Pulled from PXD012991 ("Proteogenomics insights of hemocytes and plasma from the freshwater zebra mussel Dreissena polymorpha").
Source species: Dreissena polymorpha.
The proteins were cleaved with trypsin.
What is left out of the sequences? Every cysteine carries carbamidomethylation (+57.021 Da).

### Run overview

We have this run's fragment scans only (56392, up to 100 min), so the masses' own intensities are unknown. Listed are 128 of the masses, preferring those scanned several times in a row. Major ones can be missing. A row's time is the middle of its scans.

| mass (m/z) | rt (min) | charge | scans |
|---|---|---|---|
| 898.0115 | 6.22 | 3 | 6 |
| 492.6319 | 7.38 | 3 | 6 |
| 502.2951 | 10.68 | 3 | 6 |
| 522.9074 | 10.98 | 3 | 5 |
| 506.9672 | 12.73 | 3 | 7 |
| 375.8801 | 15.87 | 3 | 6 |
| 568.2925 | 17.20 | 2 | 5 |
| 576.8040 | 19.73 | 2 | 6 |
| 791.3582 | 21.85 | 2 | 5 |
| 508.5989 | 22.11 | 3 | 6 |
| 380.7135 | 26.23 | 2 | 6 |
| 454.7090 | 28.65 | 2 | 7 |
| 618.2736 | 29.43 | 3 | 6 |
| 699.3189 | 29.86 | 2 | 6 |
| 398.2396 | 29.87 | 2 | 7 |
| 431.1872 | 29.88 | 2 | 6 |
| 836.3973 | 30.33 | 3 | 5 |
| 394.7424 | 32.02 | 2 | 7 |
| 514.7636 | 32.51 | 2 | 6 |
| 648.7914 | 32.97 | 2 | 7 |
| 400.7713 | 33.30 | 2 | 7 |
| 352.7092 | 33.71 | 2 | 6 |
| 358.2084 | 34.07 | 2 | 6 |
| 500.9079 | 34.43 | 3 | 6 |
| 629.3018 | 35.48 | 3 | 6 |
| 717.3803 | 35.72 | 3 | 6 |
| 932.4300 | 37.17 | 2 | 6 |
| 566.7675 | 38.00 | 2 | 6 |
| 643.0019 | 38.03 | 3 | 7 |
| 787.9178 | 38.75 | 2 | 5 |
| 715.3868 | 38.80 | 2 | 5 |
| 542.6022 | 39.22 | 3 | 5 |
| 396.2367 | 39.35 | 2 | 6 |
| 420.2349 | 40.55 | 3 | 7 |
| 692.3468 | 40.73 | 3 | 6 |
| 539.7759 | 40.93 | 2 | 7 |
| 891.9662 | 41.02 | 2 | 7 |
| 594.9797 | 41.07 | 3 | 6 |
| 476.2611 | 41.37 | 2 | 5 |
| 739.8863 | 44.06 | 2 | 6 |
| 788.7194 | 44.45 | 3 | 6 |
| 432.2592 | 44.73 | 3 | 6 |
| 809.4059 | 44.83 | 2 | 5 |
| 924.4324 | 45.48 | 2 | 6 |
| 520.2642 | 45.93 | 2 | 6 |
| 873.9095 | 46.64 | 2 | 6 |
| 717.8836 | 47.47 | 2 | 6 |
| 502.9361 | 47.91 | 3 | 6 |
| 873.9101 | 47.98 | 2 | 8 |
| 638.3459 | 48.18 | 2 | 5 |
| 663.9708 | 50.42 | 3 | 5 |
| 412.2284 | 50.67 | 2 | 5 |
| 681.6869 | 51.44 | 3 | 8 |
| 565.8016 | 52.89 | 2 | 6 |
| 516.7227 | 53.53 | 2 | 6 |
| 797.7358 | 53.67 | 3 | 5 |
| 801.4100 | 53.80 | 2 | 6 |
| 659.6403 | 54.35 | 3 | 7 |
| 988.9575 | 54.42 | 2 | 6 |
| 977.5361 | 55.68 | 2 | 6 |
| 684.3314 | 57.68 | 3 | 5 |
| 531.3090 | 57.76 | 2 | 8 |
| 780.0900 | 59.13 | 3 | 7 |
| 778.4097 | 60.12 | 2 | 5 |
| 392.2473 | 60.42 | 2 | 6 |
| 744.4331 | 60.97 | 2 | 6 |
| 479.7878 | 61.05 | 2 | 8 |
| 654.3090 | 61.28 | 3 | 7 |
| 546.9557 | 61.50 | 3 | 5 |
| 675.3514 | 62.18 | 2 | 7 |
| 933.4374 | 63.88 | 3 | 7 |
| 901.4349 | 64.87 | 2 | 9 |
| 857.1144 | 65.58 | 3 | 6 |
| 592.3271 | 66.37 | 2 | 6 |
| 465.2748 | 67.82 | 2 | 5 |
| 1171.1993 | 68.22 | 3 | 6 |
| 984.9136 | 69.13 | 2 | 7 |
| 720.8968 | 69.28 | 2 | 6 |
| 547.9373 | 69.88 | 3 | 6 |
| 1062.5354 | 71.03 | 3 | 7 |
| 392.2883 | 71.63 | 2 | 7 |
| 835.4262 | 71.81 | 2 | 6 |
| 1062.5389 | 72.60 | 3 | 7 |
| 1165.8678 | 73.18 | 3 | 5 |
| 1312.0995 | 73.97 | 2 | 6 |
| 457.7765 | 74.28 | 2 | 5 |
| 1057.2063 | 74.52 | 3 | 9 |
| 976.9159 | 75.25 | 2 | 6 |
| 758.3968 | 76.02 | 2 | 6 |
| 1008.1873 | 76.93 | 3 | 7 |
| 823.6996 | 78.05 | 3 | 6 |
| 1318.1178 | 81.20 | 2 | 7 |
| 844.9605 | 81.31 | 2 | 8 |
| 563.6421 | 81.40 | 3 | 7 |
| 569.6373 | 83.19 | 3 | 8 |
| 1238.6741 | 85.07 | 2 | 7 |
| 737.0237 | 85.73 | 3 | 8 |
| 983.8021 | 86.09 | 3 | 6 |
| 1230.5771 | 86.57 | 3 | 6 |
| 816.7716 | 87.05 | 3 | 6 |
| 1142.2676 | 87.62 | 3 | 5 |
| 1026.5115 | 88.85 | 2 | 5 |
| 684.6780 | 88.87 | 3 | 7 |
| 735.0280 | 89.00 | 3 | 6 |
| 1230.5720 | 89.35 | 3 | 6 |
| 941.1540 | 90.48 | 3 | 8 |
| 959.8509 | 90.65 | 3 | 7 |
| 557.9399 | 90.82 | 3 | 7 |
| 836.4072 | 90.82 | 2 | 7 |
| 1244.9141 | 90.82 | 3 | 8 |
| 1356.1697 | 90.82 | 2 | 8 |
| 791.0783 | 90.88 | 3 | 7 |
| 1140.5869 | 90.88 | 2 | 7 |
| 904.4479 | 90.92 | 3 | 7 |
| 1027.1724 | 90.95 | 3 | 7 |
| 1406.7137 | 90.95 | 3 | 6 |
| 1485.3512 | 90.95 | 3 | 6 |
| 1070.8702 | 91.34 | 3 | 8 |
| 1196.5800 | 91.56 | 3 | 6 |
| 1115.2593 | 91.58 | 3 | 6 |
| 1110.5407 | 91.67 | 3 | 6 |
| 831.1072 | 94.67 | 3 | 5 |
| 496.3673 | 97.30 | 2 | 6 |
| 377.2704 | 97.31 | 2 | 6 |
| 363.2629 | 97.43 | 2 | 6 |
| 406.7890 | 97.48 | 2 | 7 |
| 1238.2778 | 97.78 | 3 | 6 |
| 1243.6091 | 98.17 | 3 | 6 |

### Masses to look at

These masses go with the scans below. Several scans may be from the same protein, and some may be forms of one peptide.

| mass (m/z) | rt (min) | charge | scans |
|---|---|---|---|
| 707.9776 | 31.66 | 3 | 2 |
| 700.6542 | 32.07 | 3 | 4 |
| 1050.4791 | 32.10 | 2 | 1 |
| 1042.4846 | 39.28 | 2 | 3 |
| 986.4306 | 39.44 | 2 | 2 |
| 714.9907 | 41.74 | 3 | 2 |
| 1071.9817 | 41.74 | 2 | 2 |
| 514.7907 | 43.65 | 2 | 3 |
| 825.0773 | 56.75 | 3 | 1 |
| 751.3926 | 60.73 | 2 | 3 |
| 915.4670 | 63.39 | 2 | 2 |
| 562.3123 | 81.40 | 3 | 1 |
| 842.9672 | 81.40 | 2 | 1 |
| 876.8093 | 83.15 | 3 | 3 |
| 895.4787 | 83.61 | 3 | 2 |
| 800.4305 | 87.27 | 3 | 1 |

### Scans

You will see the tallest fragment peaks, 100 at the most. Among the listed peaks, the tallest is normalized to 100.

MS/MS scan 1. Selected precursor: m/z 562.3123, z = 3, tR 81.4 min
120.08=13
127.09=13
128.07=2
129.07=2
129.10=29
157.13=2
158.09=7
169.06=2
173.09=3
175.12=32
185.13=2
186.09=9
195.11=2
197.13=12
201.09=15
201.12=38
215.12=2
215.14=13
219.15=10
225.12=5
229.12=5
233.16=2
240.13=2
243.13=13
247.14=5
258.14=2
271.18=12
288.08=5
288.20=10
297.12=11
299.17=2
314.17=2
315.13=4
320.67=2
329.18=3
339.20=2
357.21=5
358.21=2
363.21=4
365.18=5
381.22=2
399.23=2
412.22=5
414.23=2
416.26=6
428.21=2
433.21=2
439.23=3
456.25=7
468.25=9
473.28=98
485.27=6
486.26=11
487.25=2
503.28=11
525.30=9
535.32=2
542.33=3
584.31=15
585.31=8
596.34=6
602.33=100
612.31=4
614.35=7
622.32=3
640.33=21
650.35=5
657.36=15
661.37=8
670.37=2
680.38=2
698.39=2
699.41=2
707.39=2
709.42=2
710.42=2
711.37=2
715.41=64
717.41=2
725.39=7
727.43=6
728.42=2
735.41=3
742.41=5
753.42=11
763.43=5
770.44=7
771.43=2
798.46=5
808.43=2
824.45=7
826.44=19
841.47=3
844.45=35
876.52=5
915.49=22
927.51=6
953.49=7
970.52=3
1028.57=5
Fragment annotation: 602.33 is y5, 473.28 is y4, 715.41 is y6, 201.12 is a2, 844.45 is y7, 175.12 is y1, 915.49 is y8, 640.33 is b5-NH3, 826.44 is y7-H2O, 657.36 is b5, 201.09 is int. AE, 584.31 is y5-H2O, 215.14 is int. EL-CO, 243.13 is int. EL, 271.18 is y2-NH3, 486.26 is b4, 297.12 is int. EGQ-H2O, 753.42 is b6-NH3, 288.20 is y2, 468.25 is b4-H2O, 186.09 is int. GQ, 953.49 is b8-NH3, 824.45 is b7-NH3, 158.09 is y1-NH3, 770.44 is b6, 456.25 is y4-NH3, 485.27 is int. EK[Carbamyl]LA, 416.26 is y3, 229.12 is b2, 357.21 is b3, 225.12 is int. EL-H2O, 1028.57 is y9, 315.13 is int. EGQ, 841.47 is b7, 970.52 is b8, 173.09 is int. AE-CO, 329.18 is b5²⁺, 542.33 is int. LKEK[Carbamyl], 240.13 is int. KE-H2O, 157.13 is int. LA-CO, 399.23 is y3-NH3, 185.13 is int. LA, 414.23 is int. EK[Carbamyl]L, 299.17 is int. GQL, 258.14 is int. KE, 314.17 is int. LAE, 339.20 is b3-H2O, 320.67 is b5-NH3²⁺, 358.21 is y6²⁺, 428.21 is int. LEGQ
ID: DLKEK[Carbamyl]LAELEGQLR - 90%

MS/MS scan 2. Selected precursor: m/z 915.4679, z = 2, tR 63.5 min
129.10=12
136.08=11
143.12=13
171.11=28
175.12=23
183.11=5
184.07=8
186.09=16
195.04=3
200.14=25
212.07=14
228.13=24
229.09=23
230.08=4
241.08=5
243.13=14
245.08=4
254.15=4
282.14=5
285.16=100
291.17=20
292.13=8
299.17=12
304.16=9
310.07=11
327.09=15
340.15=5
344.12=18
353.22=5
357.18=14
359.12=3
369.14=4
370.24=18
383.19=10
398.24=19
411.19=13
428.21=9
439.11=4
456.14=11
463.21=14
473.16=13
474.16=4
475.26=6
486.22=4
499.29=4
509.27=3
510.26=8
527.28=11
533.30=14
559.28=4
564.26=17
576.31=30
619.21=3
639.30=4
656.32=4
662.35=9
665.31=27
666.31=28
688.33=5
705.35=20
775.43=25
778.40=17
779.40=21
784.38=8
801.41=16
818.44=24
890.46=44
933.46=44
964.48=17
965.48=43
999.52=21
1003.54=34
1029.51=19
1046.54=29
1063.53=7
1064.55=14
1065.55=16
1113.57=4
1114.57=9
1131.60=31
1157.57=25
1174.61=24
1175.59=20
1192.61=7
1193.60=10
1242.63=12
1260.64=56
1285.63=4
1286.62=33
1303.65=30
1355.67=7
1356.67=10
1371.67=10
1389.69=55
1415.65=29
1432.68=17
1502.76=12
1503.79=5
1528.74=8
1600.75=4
Fragment annotation: 285.16 is b3, 933.46 is y7, 1286.62 is y10-NH3, 576.31 is y4, 1303.65 is y10, 1415.65 is y11-NH3, 1046.54 is y8, 171.11 is b2, 1157.57 is y9-NH3, 818.44 is y6, 1174.61 is y9, 175.12 is y1, 705.35 is y5, 398.24 is b4, 1029.51 is y8-NH3, 370.24 is a4, 1432.68 is y11, 801.41 is y6-NH3, 357.18 is int. NLE, 143.12 is a2, 299.17 is int. ANL, 527.28 is b5, 1356.67 is b12 isotope, 428.21 is int. ANLE, 304.16 is y2, 510.26 is b5-NH3, 784.38 is b7, 1528.74 is y12-NH3, 1355.67 is b12, 475.26 is y3, 688.33 is y5-NH3, 499.29 is a5, 639.30 is b6-NH3, 559.28 is y4-NH3, 1285.63 is y10-H2O, 486.22 is int. NLEE, 656.32 is b6, 509.27 is b5-H2O
ID: VANLEEQLDLETK[Carbamyl]ER - 90%

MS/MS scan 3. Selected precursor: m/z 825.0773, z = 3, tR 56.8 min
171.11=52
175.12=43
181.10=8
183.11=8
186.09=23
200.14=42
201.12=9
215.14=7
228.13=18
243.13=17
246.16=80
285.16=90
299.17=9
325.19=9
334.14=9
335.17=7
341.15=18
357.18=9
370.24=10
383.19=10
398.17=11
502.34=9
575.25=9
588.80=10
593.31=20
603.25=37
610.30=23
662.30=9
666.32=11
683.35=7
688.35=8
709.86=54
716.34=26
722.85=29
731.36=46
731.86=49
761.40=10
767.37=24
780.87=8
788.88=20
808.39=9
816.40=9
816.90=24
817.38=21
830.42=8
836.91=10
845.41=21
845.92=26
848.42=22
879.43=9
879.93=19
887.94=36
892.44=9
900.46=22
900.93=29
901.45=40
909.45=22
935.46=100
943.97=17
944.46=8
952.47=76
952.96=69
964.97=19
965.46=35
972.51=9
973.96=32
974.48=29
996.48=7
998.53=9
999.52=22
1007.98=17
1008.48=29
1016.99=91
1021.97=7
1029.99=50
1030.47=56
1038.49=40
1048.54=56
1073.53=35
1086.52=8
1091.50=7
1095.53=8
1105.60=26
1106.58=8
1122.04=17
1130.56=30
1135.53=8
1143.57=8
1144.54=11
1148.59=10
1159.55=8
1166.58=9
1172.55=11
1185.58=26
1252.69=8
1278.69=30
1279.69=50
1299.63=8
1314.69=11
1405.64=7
Against scan 2, the neutral mass is about 643.29 Da heavier. Shared peaks include scan 2's b2, b3 and y1.
Fragment annotation: 285.16 is b3, 171.11 is b2, 1029.99 is y16-NH3²⁺, 731.86 is y11²⁺ isotope, 731.36 is y11²⁺, 175.12 is y1, 1038.49 is y16²⁺, 965.46 is y15-NH3²⁺, 973.96 is y15²⁺, 722.85 is y11-NH3²⁺, 900.93 is y14-NH3²⁺, 845.92 is y13²⁺ isotope, 610.30 is y9²⁺, 909.45 is y14²⁺, 845.41 is y13²⁺, 788.88 is y12²⁺, 964.97 is y15-H2O²⁺, 836.91 is y13-NH3²⁺, 662.30 is y5, 357.18 is int. NLE, 299.17 is int. ANL, 1086.52 is y17-NH3²⁺
ID: VANLEEQLDLETK[Carbamyl]ERNNMQR - 85%

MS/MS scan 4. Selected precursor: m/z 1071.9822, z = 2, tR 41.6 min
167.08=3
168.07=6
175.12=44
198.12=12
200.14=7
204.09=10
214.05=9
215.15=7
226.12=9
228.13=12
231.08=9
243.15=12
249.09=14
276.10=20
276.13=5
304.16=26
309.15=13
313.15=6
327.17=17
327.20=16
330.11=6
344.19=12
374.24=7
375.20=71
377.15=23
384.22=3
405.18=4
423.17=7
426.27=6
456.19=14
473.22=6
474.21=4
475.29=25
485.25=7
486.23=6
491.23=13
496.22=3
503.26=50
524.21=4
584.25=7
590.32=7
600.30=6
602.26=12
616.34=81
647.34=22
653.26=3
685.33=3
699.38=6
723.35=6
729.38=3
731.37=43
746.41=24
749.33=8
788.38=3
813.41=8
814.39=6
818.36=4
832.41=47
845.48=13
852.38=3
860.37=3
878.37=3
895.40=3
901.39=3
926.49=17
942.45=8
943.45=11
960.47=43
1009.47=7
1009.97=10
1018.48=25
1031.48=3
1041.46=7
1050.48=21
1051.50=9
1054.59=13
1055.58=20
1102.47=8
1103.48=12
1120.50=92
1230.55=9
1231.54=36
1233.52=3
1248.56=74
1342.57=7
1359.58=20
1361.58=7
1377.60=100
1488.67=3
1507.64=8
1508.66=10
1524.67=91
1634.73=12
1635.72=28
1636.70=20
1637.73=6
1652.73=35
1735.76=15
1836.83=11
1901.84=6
Fragment annotation: 1377.60 is y11, 1120.50 is y9, 1524.67 is y12, 616.34 is y5, 1248.56 is y10, 375.20 is y3, 503.26 is y4, 832.41 is y7, 175.12 is y1, 960.47 is y8, 731.37 is y6, 1231.54 is y10-NH3, 1652.73 is y13, 1635.72 is y13-NH3, 304.16 is y2, 377.15 is int. TM[Oxidation]Q, 1359.58 is y11-H2O, 276.10 is int. M[Oxidation]Q, 327.17 is b3-NH3, 1735.76 is y14-CH4SO, 249.09 is int. TM[Oxidation], 491.23 is b4, 1103.48 is y9-NH3, 243.15 is b2, 602.26 is b5-NH3, 344.19 is b3, 1634.73 is y13-H2O, 1836.83 is y15-CH4SO, 943.45 is y8-NH3, 1230.55 is y10-H2O, 226.12 is b2-NH3, 231.08 is int. TM[Oxidation]-H2O, 1507.64 is y12-NH3, 749.33 is b6-NH3, 423.17 is int. M[Oxidation]QF, 485.25 is y4-H2O, 215.15 is a2, 486.23 is y4-NH3, 473.22 is b4-H2O, 276.13 is int. QF, 405.18 is int. QFE, 474.21 is b4-NH3, 818.36 is y13-NH3²⁺, 524.21 is int. TM[Oxidation]QF, 878.37 is b7-NH3, 895.40 is b7
ID: K[Carbamyl]ATM[Oxidation]QFEQCQTDLQAER - 90%

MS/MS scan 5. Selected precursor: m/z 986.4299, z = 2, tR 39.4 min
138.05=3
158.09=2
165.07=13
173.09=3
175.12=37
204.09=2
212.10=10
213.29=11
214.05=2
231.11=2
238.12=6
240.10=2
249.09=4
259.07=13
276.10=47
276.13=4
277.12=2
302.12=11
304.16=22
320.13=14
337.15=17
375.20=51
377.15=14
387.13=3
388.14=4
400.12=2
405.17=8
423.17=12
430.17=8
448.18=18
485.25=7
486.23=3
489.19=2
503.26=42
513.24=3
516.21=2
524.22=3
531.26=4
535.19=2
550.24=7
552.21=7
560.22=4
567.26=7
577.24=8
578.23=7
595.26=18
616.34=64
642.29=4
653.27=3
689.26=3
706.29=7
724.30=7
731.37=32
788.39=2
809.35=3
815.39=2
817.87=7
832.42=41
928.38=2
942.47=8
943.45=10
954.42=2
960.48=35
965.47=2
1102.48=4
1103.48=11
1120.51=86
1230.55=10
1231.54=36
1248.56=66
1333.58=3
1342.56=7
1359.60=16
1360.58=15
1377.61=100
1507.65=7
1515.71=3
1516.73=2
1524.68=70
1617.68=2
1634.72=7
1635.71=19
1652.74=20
Relative to scan 4, this peptide measures about 171.10 Da lighter. Shared peaks include that scan's y6, y7, y8, y9, y10, y11, y12 and y13. Moved by the same mass: scan 4's b3 to 173.09 (b2 here), b4 to 320.13 (b3 here), b7 to 724.30 (b6 here).
Fragment annotation: 1377.61 is y11, 1120.51 is y9, 1524.68 is y12, 1248.56 is y10, 616.34 is y5, 375.20 is y3, 276.10 is int. M[Oxidation]Q, 503.26 is y4, 832.42 is y7, 175.12 is y1, 1231.54 is y10-NH3, 960.48 is y8, 731.37 is y6, 304.16 is y2, 1652.74 is y13, 1635.71 is y13-NH3, 448.18 is b4, 595.26 is b5, 1359.60 is y11-H2O, 1360.58 is y11-NH3, 377.15 is int. TM[Oxidation]Q, 320.13 is b3, 423.17 is int. M[Oxidation]QF, 302.12 is b3-H2O, 1103.48 is y9-NH3, 1230.55 is y10-H2O, 943.45 is y8-NH3, 430.17 is b4-H2O, 942.47 is y8-H2O, 577.24 is b5-H2O, 405.17 is int. QFE, 485.25 is y4-H2O, 552.21 is int. M[Oxidation]QFE, 1507.65 is y12-NH3, 578.23 is b5-NH3, 567.26 is a5, 817.87 is y13-H2O²⁺, 706.29 is b6-H2O, 724.30 is b6, 1634.72 is y13-H2O, 249.09 is int. TM[Oxidation], 531.26 is b5-CH4SO, 276.13 is int. QF, 173.09 is b2, 486.23 is y4-NH3, 524.22 is int. TM[Oxidation]QF, 277.12 is int. FE, 158.09 is y1-NH3, 815.39 is y7-NH3
ID: ATM[Oxidation]QFEQCQTDLQAER - 99%

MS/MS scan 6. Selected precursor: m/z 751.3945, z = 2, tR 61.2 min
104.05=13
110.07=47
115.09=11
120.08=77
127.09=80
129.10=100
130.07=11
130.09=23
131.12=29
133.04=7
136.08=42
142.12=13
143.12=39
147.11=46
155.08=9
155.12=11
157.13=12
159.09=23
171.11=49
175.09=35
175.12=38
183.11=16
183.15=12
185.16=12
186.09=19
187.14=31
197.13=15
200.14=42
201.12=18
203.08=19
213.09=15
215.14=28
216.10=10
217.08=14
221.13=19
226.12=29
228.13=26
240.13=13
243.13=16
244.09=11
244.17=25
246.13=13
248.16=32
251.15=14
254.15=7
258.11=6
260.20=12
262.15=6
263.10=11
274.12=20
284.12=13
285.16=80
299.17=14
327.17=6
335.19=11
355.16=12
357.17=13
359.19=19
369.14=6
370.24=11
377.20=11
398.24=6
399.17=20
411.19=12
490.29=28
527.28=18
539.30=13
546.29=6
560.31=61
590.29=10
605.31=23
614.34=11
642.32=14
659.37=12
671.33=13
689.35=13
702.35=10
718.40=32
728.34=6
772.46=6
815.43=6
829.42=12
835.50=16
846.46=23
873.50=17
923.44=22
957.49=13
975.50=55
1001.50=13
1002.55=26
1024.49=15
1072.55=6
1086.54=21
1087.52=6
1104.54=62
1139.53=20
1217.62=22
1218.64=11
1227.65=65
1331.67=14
Against scan 2, this peptide measures about 328.15 Da lighter. The peaks in common include that scan's b2, b3, b4 and b5. Moved by the same mass: scan 2's y3 to 147.11 (y1 here), y4 to 248.16 (y2 here), y5 to 377.20 (y3 here), y6 to 490.29 (y4 here), y7 to 605.31 (y5 here).
Fragment annotation: 129.10 is y1-H2O, 285.16 is b3, 1104.54 is y9, 975.50 is y8, 171.11 is b2, 147.11 is y1, 143.12 is a2, 718.40 is y6, 248.16 is y2, 490.29 is y4, 846.46 is y7, 130.09 is y1-NH3, 605.31 is y5, 1217.62 is y10, 1086.54 is y9-H2O, 359.19 is y3-H2O, 527.28 is b5, 1331.67 is y11, 299.17 is int. ANL, 357.17 is int. NLE, 957.49 is y8-H2O, 829.42 is y7-NH3, 377.20 is y3, 370.24 is a4, 1087.52 is y9-NH3, 398.24 is b4
ID: VANLEEQLDLETK - 99%
Apparently also in the isolation window: LTFDTSFEPQTSK, charge 2, m/z 750.87; its peaks: 215.14 is b2, 335.19 is y3, 560.31 is y5, 689.35 is y6, 923.44 is y8, 1024.49 is y9, 1139.53 is y10

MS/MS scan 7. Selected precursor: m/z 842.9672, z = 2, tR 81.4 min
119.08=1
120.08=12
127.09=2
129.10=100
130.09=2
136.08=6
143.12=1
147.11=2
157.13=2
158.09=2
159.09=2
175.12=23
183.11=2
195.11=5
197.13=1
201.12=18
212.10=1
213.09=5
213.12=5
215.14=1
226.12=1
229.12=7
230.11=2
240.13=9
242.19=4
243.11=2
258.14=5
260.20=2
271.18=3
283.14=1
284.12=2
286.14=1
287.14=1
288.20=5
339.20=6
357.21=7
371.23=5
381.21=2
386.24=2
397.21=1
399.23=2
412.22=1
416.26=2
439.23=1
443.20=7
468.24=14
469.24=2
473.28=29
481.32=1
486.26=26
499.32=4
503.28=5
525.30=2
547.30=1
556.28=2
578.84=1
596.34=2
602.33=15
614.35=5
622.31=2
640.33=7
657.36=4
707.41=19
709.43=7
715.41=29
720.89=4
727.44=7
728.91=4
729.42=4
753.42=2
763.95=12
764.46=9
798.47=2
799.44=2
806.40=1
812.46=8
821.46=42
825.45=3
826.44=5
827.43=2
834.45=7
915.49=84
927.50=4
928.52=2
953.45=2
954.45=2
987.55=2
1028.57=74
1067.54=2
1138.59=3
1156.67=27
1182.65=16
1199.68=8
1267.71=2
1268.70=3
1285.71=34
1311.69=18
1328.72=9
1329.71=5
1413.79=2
Same neutral mass as scan 1, in a different charge state and at about the same time. Recurring here: scan 1's y1, y2, y3, y4, y5, y6, y8 and y9.
Fragment annotation: 915.49 is y8, 1028.57 is y9, 473.28 is y4, 715.41 is y6, 486.26 is b4, 175.12 is y1, 1311.69 is y11-NH3, 201.12 is a2, 1182.65 is y10-NH3, 602.33 is y5, 468.24 is b4-H2O, 240.13 is int. KE-H2O, 1328.72 is y11, 1199.68 is y10, 229.12 is b2, 357.21 is b3, 834.45 is prec-NH3²⁺, 640.33 is b5-NH3, 339.20 is b3-H2O, 826.44 is y7-H2O, 288.20 is y2, 371.23 is int. LKE, 258.14 is int. KE, 657.36 is b5, 242.19 is int. LK, 728.91 is y12²⁺, 271.18 is y2-NH3, 158.09 is y1-NH3, 753.42 is b6-NH3, 416.26 is y3
ID: DLKEK[Carbamyl]LAELEGQLR - 90%

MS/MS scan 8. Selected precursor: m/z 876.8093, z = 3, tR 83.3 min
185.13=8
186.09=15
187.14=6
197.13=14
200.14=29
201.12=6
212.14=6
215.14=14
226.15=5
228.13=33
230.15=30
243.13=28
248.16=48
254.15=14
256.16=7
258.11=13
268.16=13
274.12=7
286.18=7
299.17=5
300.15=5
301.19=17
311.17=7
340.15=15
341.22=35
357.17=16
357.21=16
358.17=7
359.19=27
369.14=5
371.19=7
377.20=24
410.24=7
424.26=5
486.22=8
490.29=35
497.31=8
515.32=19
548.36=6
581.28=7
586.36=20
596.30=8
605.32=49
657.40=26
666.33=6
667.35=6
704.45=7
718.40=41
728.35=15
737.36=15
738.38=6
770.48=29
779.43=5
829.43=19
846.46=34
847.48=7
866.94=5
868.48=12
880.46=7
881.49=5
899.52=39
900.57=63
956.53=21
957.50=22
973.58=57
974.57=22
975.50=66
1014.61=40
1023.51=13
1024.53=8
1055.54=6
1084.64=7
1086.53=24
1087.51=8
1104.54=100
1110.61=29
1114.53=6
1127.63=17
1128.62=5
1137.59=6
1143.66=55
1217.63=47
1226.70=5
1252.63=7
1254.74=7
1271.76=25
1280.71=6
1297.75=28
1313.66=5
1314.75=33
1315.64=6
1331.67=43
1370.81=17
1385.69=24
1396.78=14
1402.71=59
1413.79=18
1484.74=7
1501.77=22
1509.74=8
Fragment annotation: no assignments
ID: unknown

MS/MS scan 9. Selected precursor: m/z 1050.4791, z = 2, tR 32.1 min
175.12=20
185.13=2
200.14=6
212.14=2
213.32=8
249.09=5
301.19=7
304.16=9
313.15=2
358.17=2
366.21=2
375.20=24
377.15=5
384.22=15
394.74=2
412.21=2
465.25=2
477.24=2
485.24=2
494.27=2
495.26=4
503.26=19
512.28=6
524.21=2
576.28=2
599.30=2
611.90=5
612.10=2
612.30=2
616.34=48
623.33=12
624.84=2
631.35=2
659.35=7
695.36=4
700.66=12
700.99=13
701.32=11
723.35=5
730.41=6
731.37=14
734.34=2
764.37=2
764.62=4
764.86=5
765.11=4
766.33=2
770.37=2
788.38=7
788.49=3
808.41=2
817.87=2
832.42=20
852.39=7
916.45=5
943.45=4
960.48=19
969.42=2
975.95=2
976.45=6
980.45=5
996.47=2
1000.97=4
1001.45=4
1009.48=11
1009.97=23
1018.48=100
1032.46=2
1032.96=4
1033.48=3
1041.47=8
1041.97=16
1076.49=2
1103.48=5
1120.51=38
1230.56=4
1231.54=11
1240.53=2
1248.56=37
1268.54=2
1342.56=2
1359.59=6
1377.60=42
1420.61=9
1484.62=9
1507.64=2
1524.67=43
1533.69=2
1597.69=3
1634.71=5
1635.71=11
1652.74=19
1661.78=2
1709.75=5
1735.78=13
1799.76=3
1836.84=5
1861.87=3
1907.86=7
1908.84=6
Against scan 4, this peptide measures about 43.01 Da lighter. Recurring here: scan 4's y6, y7, y8, y9, y10, y11, y12 and y13. Shifted by that mass: scan 4's b2 to 200.14, b3 to 301.19, b7 to 852.39.
Fragment annotation: 1018.48 is prec-CH4SO²⁺, 616.34 is y5, 1524.67 is y12, 1377.60 is y11, 1120.51 is y9, 1248.56 is y10, 375.20 is y3, 832.42 is y7, 175.12 is y1, 1652.74 is y13, 960.48 is y8, 503.26 is y4, 1041.97 is prec-NH3²⁺, 384.22 is b4-CH4SO, 731.37 is y6, 1635.71 is y13-NH3, 1231.54 is y10-NH3, 304.16 is y2, 1420.61 is b12-CH4SO, 1484.62 is b12, 1041.47 is prec-H2O²⁺, 1907.86 is y16-CH4SO, 301.19 is b3, 852.39 is b7, 659.35 is b6-CH4SO, 1359.59 is y11-H2O, 512.28 is b5-CH4SO, 200.14 is b2, 249.09 is int. TM[Oxidation], 916.45 is b8-CH4SO, 980.45 is b8, 1103.48 is y9-NH3, 723.35 is b6, 377.15 is int. TM[Oxidation]Q, 943.45 is y8-NH3, 695.36 is a6, 1230.56 is y10-H2O, 1597.69 is b13, 1799.76 is y14, 358.17 is y3-NH3, 817.87 is y13-H2O²⁺, 524.21 is int. TM[Oxidation]QF, 1507.64 is y12-NH3, 576.28 is b5, 1076.49 is b9-CH4SO, 1533.69 is b13-CH4SO, 1268.54 is b10
ID: KATM[Oxidation]QFEQCQTDLQAER - 99%

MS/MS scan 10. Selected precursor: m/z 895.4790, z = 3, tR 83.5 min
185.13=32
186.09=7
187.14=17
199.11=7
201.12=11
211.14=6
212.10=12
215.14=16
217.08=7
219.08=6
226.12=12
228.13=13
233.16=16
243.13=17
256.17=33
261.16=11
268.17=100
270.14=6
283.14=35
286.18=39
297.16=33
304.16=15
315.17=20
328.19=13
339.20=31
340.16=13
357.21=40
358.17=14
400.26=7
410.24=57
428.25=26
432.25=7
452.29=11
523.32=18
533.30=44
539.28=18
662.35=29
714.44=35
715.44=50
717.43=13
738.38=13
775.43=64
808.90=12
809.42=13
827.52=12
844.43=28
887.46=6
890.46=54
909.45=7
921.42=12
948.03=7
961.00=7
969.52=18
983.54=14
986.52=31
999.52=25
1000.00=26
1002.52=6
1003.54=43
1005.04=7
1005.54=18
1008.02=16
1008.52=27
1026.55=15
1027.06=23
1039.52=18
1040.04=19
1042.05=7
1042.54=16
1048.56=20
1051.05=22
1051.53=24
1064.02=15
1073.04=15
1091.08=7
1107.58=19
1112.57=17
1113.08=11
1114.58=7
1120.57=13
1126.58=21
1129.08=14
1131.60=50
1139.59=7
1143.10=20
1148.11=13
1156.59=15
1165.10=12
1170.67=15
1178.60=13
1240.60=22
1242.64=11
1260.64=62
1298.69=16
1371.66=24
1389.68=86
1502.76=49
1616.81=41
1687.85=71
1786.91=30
Fragment annotation: 268.17 is b3-H2O, 1389.68 is y11, 1687.85 is y14, 775.43 is y6, 1260.64 is y10, 410.24 is b5-H2O, 890.46 is y7, 1131.60 is y9, 1502.76 is y12, 533.30 is y4, 1003.54 is y8, 1616.81 is y13, 357.21 is b4, 286.18 is b3, 256.17 is int. IAA, 185.13 is int. IA, 339.20 is b4-H2O, 986.52 is y8-NH3, 1786.91 is y15, 662.35 is y5, 844.43 is y14²⁺, 1008.52 is y17²⁺ isotope, 428.25 is b5, 999.52 is y17-NH3²⁺, 1371.66 is y11-H2O, 523.32 is b6-H2O, 243.13 is int. LE, 187.14 is int. TI-CO, 1298.69 is y23-NH3²⁺, 215.14 is int. TI, 1008.02 is y17²⁺, 1064.02 is y18-NH3²⁺, 304.16 is y2, 1129.08 is y19²⁺, 358.17 is int. EGK[Carbamyl], 1120.57 is y19-NH3²⁺, 328.19 is int. GK[Carbamyl]V, 340.16 is int. EGK[Carbamyl]-H2O, 228.13 is int. NL, 808.90 is y13²⁺, 1242.64 is y10-H2O, 186.09 is int. AN, 400.26 is a5, 432.25 is y3, 1114.58 is y9-NH3
ID: ATIAALEGK[Carbamyl]VANLEEQLDLETKER - 90%

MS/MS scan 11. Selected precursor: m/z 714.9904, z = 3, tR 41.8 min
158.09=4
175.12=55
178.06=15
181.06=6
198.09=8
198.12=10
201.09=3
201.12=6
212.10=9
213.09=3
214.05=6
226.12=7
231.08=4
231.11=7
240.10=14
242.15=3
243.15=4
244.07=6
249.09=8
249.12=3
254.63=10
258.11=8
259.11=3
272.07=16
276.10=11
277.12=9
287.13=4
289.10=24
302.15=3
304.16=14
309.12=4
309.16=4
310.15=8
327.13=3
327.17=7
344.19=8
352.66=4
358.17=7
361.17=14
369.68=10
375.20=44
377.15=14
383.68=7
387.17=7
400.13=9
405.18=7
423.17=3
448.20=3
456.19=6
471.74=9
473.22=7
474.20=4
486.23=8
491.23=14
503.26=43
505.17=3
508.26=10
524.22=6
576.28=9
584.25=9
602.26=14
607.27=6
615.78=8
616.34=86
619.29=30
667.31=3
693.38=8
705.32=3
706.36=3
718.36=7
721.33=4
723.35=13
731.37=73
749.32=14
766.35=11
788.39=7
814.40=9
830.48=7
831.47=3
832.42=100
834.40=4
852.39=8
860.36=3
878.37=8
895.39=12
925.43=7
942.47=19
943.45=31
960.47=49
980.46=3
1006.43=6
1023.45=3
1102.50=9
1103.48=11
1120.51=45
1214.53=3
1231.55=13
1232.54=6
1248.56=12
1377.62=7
The same neutral mass as scan 4, in a different charge state and at about the same time. A modification may sit on another residue here, which would move the fragments between the two sites. The peaks in common include scan 4's y3, y4, y5, y6, y7, y8, y9 and y10.
Fragment annotation: 832.42 is y7, 616.34 is y5, 731.37 is y6, 175.12 is y1, 960.47 is y8, 1120.51 is y9, 375.20 is y3, 503.26 is y4, 943.45 is y8-NH3, 619.29 is b5, 289.10 is int. QC, 942.47 is y8-H2O, 602.26 is b5-NH3, 304.16 is y2, 240.10 is int. EQ-H2O, 749.32 is b6-NH3, 491.23 is b4, 377.15 is int. TM[Oxidation]Q, 895.39 is b7, 1248.56 is y10, 1103.48 is y9-NH3, 276.10 is int. M[Oxidation]Q, 1102.50 is y9-H2O, 471.74 is y8-H2O²⁺, 277.12 is int. FE, 486.23 is y4-NH3, 878.37 is b7-NH3, 615.78 is y10-H2O²⁺, 249.09 is int. TM[Oxidation], 344.19 is b3, 310.15 is b5²⁺, 258.11 is int. EQ, 226.12 is b2-NH3, 383.68 is b6²⁺, 473.22 is b4-H2O, 358.17 is y3-NH3, 387.17 is int. QFE-H2O, 405.18 is int. QFE, 327.17 is b3-NH3, 524.22 is int. TM[Oxidation]QF, 1006.43 is b8-NH3, 287.13 is y2-NH3, 231.08 is int. TM[Oxidation]-H2O, 474.20 is b4-NH3, 158.09 is y1-NH3, 243.15 is b2, 1023.45 is b8, 423.17 is int. M[Oxidation]QF, 201.09 is int. AE, 249.12 is int. FE-CO, 242.15 is int. LQ, 259.11 is int. FE-H2O, 505.17 is int. CQTD
ID: [Carbamyl]-KATM[Oxidation]QFEQCQTDLQAER - 70%; alternatively K[Carbamyl]ATM[Oxidation]QFEQCQTDLQAER - 20%

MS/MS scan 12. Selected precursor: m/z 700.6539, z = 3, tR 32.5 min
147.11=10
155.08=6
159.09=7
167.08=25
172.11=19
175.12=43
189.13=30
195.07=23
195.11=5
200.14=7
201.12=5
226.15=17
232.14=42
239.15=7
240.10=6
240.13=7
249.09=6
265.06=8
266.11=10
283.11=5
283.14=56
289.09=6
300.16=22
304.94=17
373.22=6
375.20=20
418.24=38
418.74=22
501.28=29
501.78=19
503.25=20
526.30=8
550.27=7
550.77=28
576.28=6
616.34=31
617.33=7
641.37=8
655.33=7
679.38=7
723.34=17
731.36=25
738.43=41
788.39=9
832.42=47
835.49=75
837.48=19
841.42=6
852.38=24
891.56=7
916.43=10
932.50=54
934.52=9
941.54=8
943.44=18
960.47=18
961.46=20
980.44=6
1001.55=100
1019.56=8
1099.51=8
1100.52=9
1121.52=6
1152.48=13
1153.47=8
Same neutral mass as scan 9, in a different charge state and at about the same time. Recurring here: that scan's b8, y1, y3, y4, y5, y6, y7 and y8.
Fragment annotation: 832.42 is y7, 175.12 is y1, 616.34 is y5, 731.36 is y6, 852.38 is b7, 300.16 is y5-NH3²⁺, 503.25 is y4, 961.46 is y8 isotope, 375.20 is y3, 943.44 is y8-NH3, 960.47 is y8, 723.34 is b6, 788.39 is b7-CH4SO, 200.14 is b2, 576.28 is b5, 980.44 is b8
ID: KATM[Oxidation]QFEQCQTDLQAER - 99%

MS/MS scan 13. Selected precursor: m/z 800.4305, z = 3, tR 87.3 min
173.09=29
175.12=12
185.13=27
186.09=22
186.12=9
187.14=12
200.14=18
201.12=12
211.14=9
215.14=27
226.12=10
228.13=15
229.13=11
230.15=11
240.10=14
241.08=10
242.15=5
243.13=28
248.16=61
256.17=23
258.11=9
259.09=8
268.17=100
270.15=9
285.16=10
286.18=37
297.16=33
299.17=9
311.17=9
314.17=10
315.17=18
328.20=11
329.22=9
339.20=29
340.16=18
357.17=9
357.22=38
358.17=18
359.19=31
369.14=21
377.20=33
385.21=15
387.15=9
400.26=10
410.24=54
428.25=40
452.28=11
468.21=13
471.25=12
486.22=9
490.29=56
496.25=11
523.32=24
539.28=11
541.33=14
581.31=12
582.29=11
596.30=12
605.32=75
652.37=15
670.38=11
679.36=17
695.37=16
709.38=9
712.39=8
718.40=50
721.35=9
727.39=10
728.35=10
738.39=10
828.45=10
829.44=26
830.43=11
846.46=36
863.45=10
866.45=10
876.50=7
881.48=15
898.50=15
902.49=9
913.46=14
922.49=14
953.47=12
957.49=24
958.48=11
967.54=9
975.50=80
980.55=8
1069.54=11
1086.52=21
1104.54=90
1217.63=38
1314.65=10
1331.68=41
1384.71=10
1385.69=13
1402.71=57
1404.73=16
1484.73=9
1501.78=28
Fragment annotation: no assignments
ID: no peptide assigned

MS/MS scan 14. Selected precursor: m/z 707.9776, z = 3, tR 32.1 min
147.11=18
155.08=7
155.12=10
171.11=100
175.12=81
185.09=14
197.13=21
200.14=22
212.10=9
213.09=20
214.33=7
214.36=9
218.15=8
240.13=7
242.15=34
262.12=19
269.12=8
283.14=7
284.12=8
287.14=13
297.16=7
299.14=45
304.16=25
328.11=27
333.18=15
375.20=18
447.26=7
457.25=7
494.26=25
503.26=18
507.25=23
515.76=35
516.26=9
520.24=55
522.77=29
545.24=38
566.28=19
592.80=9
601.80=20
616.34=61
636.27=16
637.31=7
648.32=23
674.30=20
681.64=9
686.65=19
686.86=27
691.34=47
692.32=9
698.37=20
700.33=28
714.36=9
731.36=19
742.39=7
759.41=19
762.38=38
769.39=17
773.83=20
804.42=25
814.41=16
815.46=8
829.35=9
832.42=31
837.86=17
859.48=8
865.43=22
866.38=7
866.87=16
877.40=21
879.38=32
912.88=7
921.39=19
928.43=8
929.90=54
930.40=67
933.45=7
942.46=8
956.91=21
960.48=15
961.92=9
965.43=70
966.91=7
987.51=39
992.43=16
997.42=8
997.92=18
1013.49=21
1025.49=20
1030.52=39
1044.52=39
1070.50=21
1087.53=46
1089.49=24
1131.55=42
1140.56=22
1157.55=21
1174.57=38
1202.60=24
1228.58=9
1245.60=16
Against scan 9, this peptide measures about 21.97 Da heavier. The peaks in common include that scan's y1, y2, y3, y4, y5, y6, y7 and y8.
Fragment annotation: 175.12 is y1, 965.43 is y16-CH4SO²⁺, 930.40 is y15-CH4SO²⁺ isotope, 616.34 is y5, 929.90 is y15-CH4SO²⁺, 832.42 is y7, 304.16 is y2, 200.14 is b2, 773.83 is y12²⁺, 731.36 is y6, 686.65 is prec-CH4SO³⁺, 375.20 is y3, 503.26 is y4, 997.92 is y16²⁺ isotope, 837.86 is y13²⁺, 814.41 is y7-H2O, 960.48 is y8, 287.14 is y2-NH3, 961.92 is y15²⁺, 829.35 is y13-NH3²⁺, 997.42 is y16²⁺, 942.46 is y8-H2O
ID: KATM[Oxidation]QFEQCQTDLQAER, carrying a sodium ion in place of a proton (+21.982 Da) at an undetermined site - 90%

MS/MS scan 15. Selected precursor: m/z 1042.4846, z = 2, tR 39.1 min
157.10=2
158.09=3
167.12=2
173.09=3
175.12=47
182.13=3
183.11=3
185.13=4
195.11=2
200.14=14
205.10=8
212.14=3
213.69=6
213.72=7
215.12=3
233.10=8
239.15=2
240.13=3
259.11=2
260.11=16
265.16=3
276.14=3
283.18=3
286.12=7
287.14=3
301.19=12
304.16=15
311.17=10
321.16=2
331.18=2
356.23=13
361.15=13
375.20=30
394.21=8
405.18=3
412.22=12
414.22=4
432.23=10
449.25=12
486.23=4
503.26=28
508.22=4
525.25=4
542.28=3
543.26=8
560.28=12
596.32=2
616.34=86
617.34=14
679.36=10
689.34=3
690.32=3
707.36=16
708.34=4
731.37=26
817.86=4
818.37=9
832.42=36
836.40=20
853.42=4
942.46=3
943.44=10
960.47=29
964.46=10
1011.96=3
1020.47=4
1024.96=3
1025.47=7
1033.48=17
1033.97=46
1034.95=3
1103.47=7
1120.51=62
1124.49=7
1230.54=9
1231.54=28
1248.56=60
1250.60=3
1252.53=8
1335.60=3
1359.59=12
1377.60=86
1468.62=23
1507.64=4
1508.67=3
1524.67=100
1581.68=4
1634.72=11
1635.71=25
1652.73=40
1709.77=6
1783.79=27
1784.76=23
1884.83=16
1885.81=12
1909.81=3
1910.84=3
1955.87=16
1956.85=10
Relative to scan 12, this peptide measures about 15.99 Da lighter. Recurring here: scan 12's b2, y1, y3, y4, y5, y6, y7 and y8. Shifted by that mass: that scan's b5 to 560.28, b6 to 707.36, b7 to 836.40, b8 to 964.46.
Fragment annotation: 1524.67 is y12, 1377.60 is y11, 616.34 is y5, 1120.51 is y9, 1248.56 is y10, 175.12 is y1, 1033.97 is prec-NH3²⁺, 1652.73 is y13, 832.42 is y7, 375.20 is y3, 960.47 is y8, 1231.54 is y10-NH3, 503.26 is y4, 1783.79 is y14, 731.37 is y6, 1635.71 is y13-NH3, 1468.62 is b12, 836.40 is b7, 1033.48 is prec-H2O²⁺, 707.36 is b6, 1955.87 is y16, 1884.83 is y15, 260.11 is int. MQ, 304.16 is y2, 200.14 is b2, 361.15 is int. TMQ, 560.28 is b5, 1359.59 is y11-H2O, 301.19 is b3, 1634.72 is y13-H2O, 964.46 is b8, 679.36 is a6, 432.23 is b4, 1230.54 is y10-H2O, 205.10 is int. TM-CO, 233.10 is int. TM, 543.26 is b5-NH3, 1124.49 is b9, 1103.47 is y9-NH3, 1709.77 is b14, 1507.64 is y12-NH3, 486.23 is y4-NH3, 508.22 is int. TMQF, 817.86 is y13-H2O²⁺, 414.22 is b4-H2O, 405.18 is int. QFE, 942.46 is y8-H2O, 182.13 is b2-H2O, 183.11 is b2-NH3, 1335.60 is b11-H2O, 690.32 is b6-NH3, 542.28 is b5-H2O, 276.14 is int. QF, 158.09 is y1-NH3, 689.34 is b6-H2O, 173.09 is int. AT, 287.14 is y2-NH3, 283.18 is b3-H2O
ID: KATMQFEQCQTDLQAER - 99%

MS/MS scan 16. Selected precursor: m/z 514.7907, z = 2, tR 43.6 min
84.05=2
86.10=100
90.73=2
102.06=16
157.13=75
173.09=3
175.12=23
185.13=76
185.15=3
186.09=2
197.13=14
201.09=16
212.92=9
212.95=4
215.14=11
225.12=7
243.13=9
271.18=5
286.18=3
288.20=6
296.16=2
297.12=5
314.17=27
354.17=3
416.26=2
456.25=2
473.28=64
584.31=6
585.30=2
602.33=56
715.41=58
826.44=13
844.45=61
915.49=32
Against scan 1, the neutral mass is about 656.35 Da lighter. Shared peaks include that scan's y1, y2, y3, y4, y5, y6, y7 and y8. Shifted by that mass: that scan's b7 to 185.13 (b2 here), b8 to 314.17 (b3 here).
Fragment annotation: 86.10 is L/I immonium, 185.13 is b2, 157.13 is a2, 473.28 is y4, 844.45 is y7, 715.41 is y6, 602.33 is y5, 915.49 is y8, 314.17 is b3, 175.12 is y1, 102.06 is E immonium, 201.09 is int. AE, 826.44 is y7-H2O, 215.14 is int. EL-CO, 243.13 is int. EL, 225.12 is int. EL-H2O, 288.20 is y2, 584.31 is y5-H2O, 271.18 is y2-NH3, 286.18 is a3, 173.09 is int. AE-CO, 84.05 is E-H2O immonium, 585.30 is y5-NH3, 456.25 is y4-NH3, 186.09 is int. GQ, 416.26 is y3, 296.16 is b3-H2O
ID: LAELEGQLR - 99%

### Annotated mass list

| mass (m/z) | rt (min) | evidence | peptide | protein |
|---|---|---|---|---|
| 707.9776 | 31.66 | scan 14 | KATM[Oxidation]QFEQCQTDLQAER + a sodium ion in place of a proton (+21.982 Da) (site open) | Myosin motor domain-containing protein (A0A9D4RDQ0) |
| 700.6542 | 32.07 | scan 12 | KATM[Oxidation]QFEQCQTDLQAER | Myosin motor domain-containing protein (A0A9D4RDQ0) |
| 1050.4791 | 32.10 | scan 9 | KATM[Oxidation]QFEQCQTDLQAER | Myosin motor domain-containing protein (A0A9D4RDQ0) |
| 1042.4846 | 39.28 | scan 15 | KATMQFEQCQTDLQAER | Myosin motor domain-containing protein (A0A9D4RDQ0) |
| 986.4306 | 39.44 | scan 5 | ATM[Oxidation]QFEQCQTDLQAER | Myosin motor domain-containing protein (A0A9D4RDQ0) |
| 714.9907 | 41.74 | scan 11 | [Carbamyl]-KATM[Oxidation]QFEQCQTDLQAER (site uncertain) | Myosin motor domain-containing protein (A0A9D4RDQ0) |
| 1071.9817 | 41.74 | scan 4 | K[Carbamyl]ATM[Oxidation]QFEQCQTDLQAER | Myosin motor domain-containing protein (A0A9D4RDQ0) |
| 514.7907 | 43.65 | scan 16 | LAELEGQLR | Myosin motor domain-containing protein (A0A9D4RDQ0) |
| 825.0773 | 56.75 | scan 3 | VANLEEQLDLETK[Carbamyl]ERNNMQR | Myosin motor domain-containing protein (A0A9D4RDQ0) |
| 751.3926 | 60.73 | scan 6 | VANLEEQLDLETK | Myosin motor domain-containing protein (A0A9D4RDQ0) |
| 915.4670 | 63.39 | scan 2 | VANLEEQLDLETK[Carbamyl]ER | Myosin motor domain-containing protein (A0A9D4RDQ0) |
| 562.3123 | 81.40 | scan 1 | DLKEK[Carbamyl]LAELEGQLR | Myosin motor domain-containing protein (A0A9D4RDQ0) |
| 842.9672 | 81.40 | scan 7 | DLKEK[Carbamyl]LAELEGQLR | Myosin motor domain-containing protein (A0A9D4RDQ0) |
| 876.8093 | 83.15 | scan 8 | not assigned | - |
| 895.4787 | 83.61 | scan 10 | ATIAALEGK[Carbamyl]VANLEEQLDLETKER | Myosin motor domain-containing protein (A0A9D4RDQ0) |
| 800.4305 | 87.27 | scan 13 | not assigned | - |

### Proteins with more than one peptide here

- Scans 1, 2, 3, 4, 5, 6, 7, 9, 10, 11, 12, 14, 15 and 16: 8 peptides of Myosin motor domain-containing protein (DPMN_026642, A0A9D4RDQ0). These scans cover residues 1654-1670, 1689-1702 and 1707-1735 of its 1856 residues.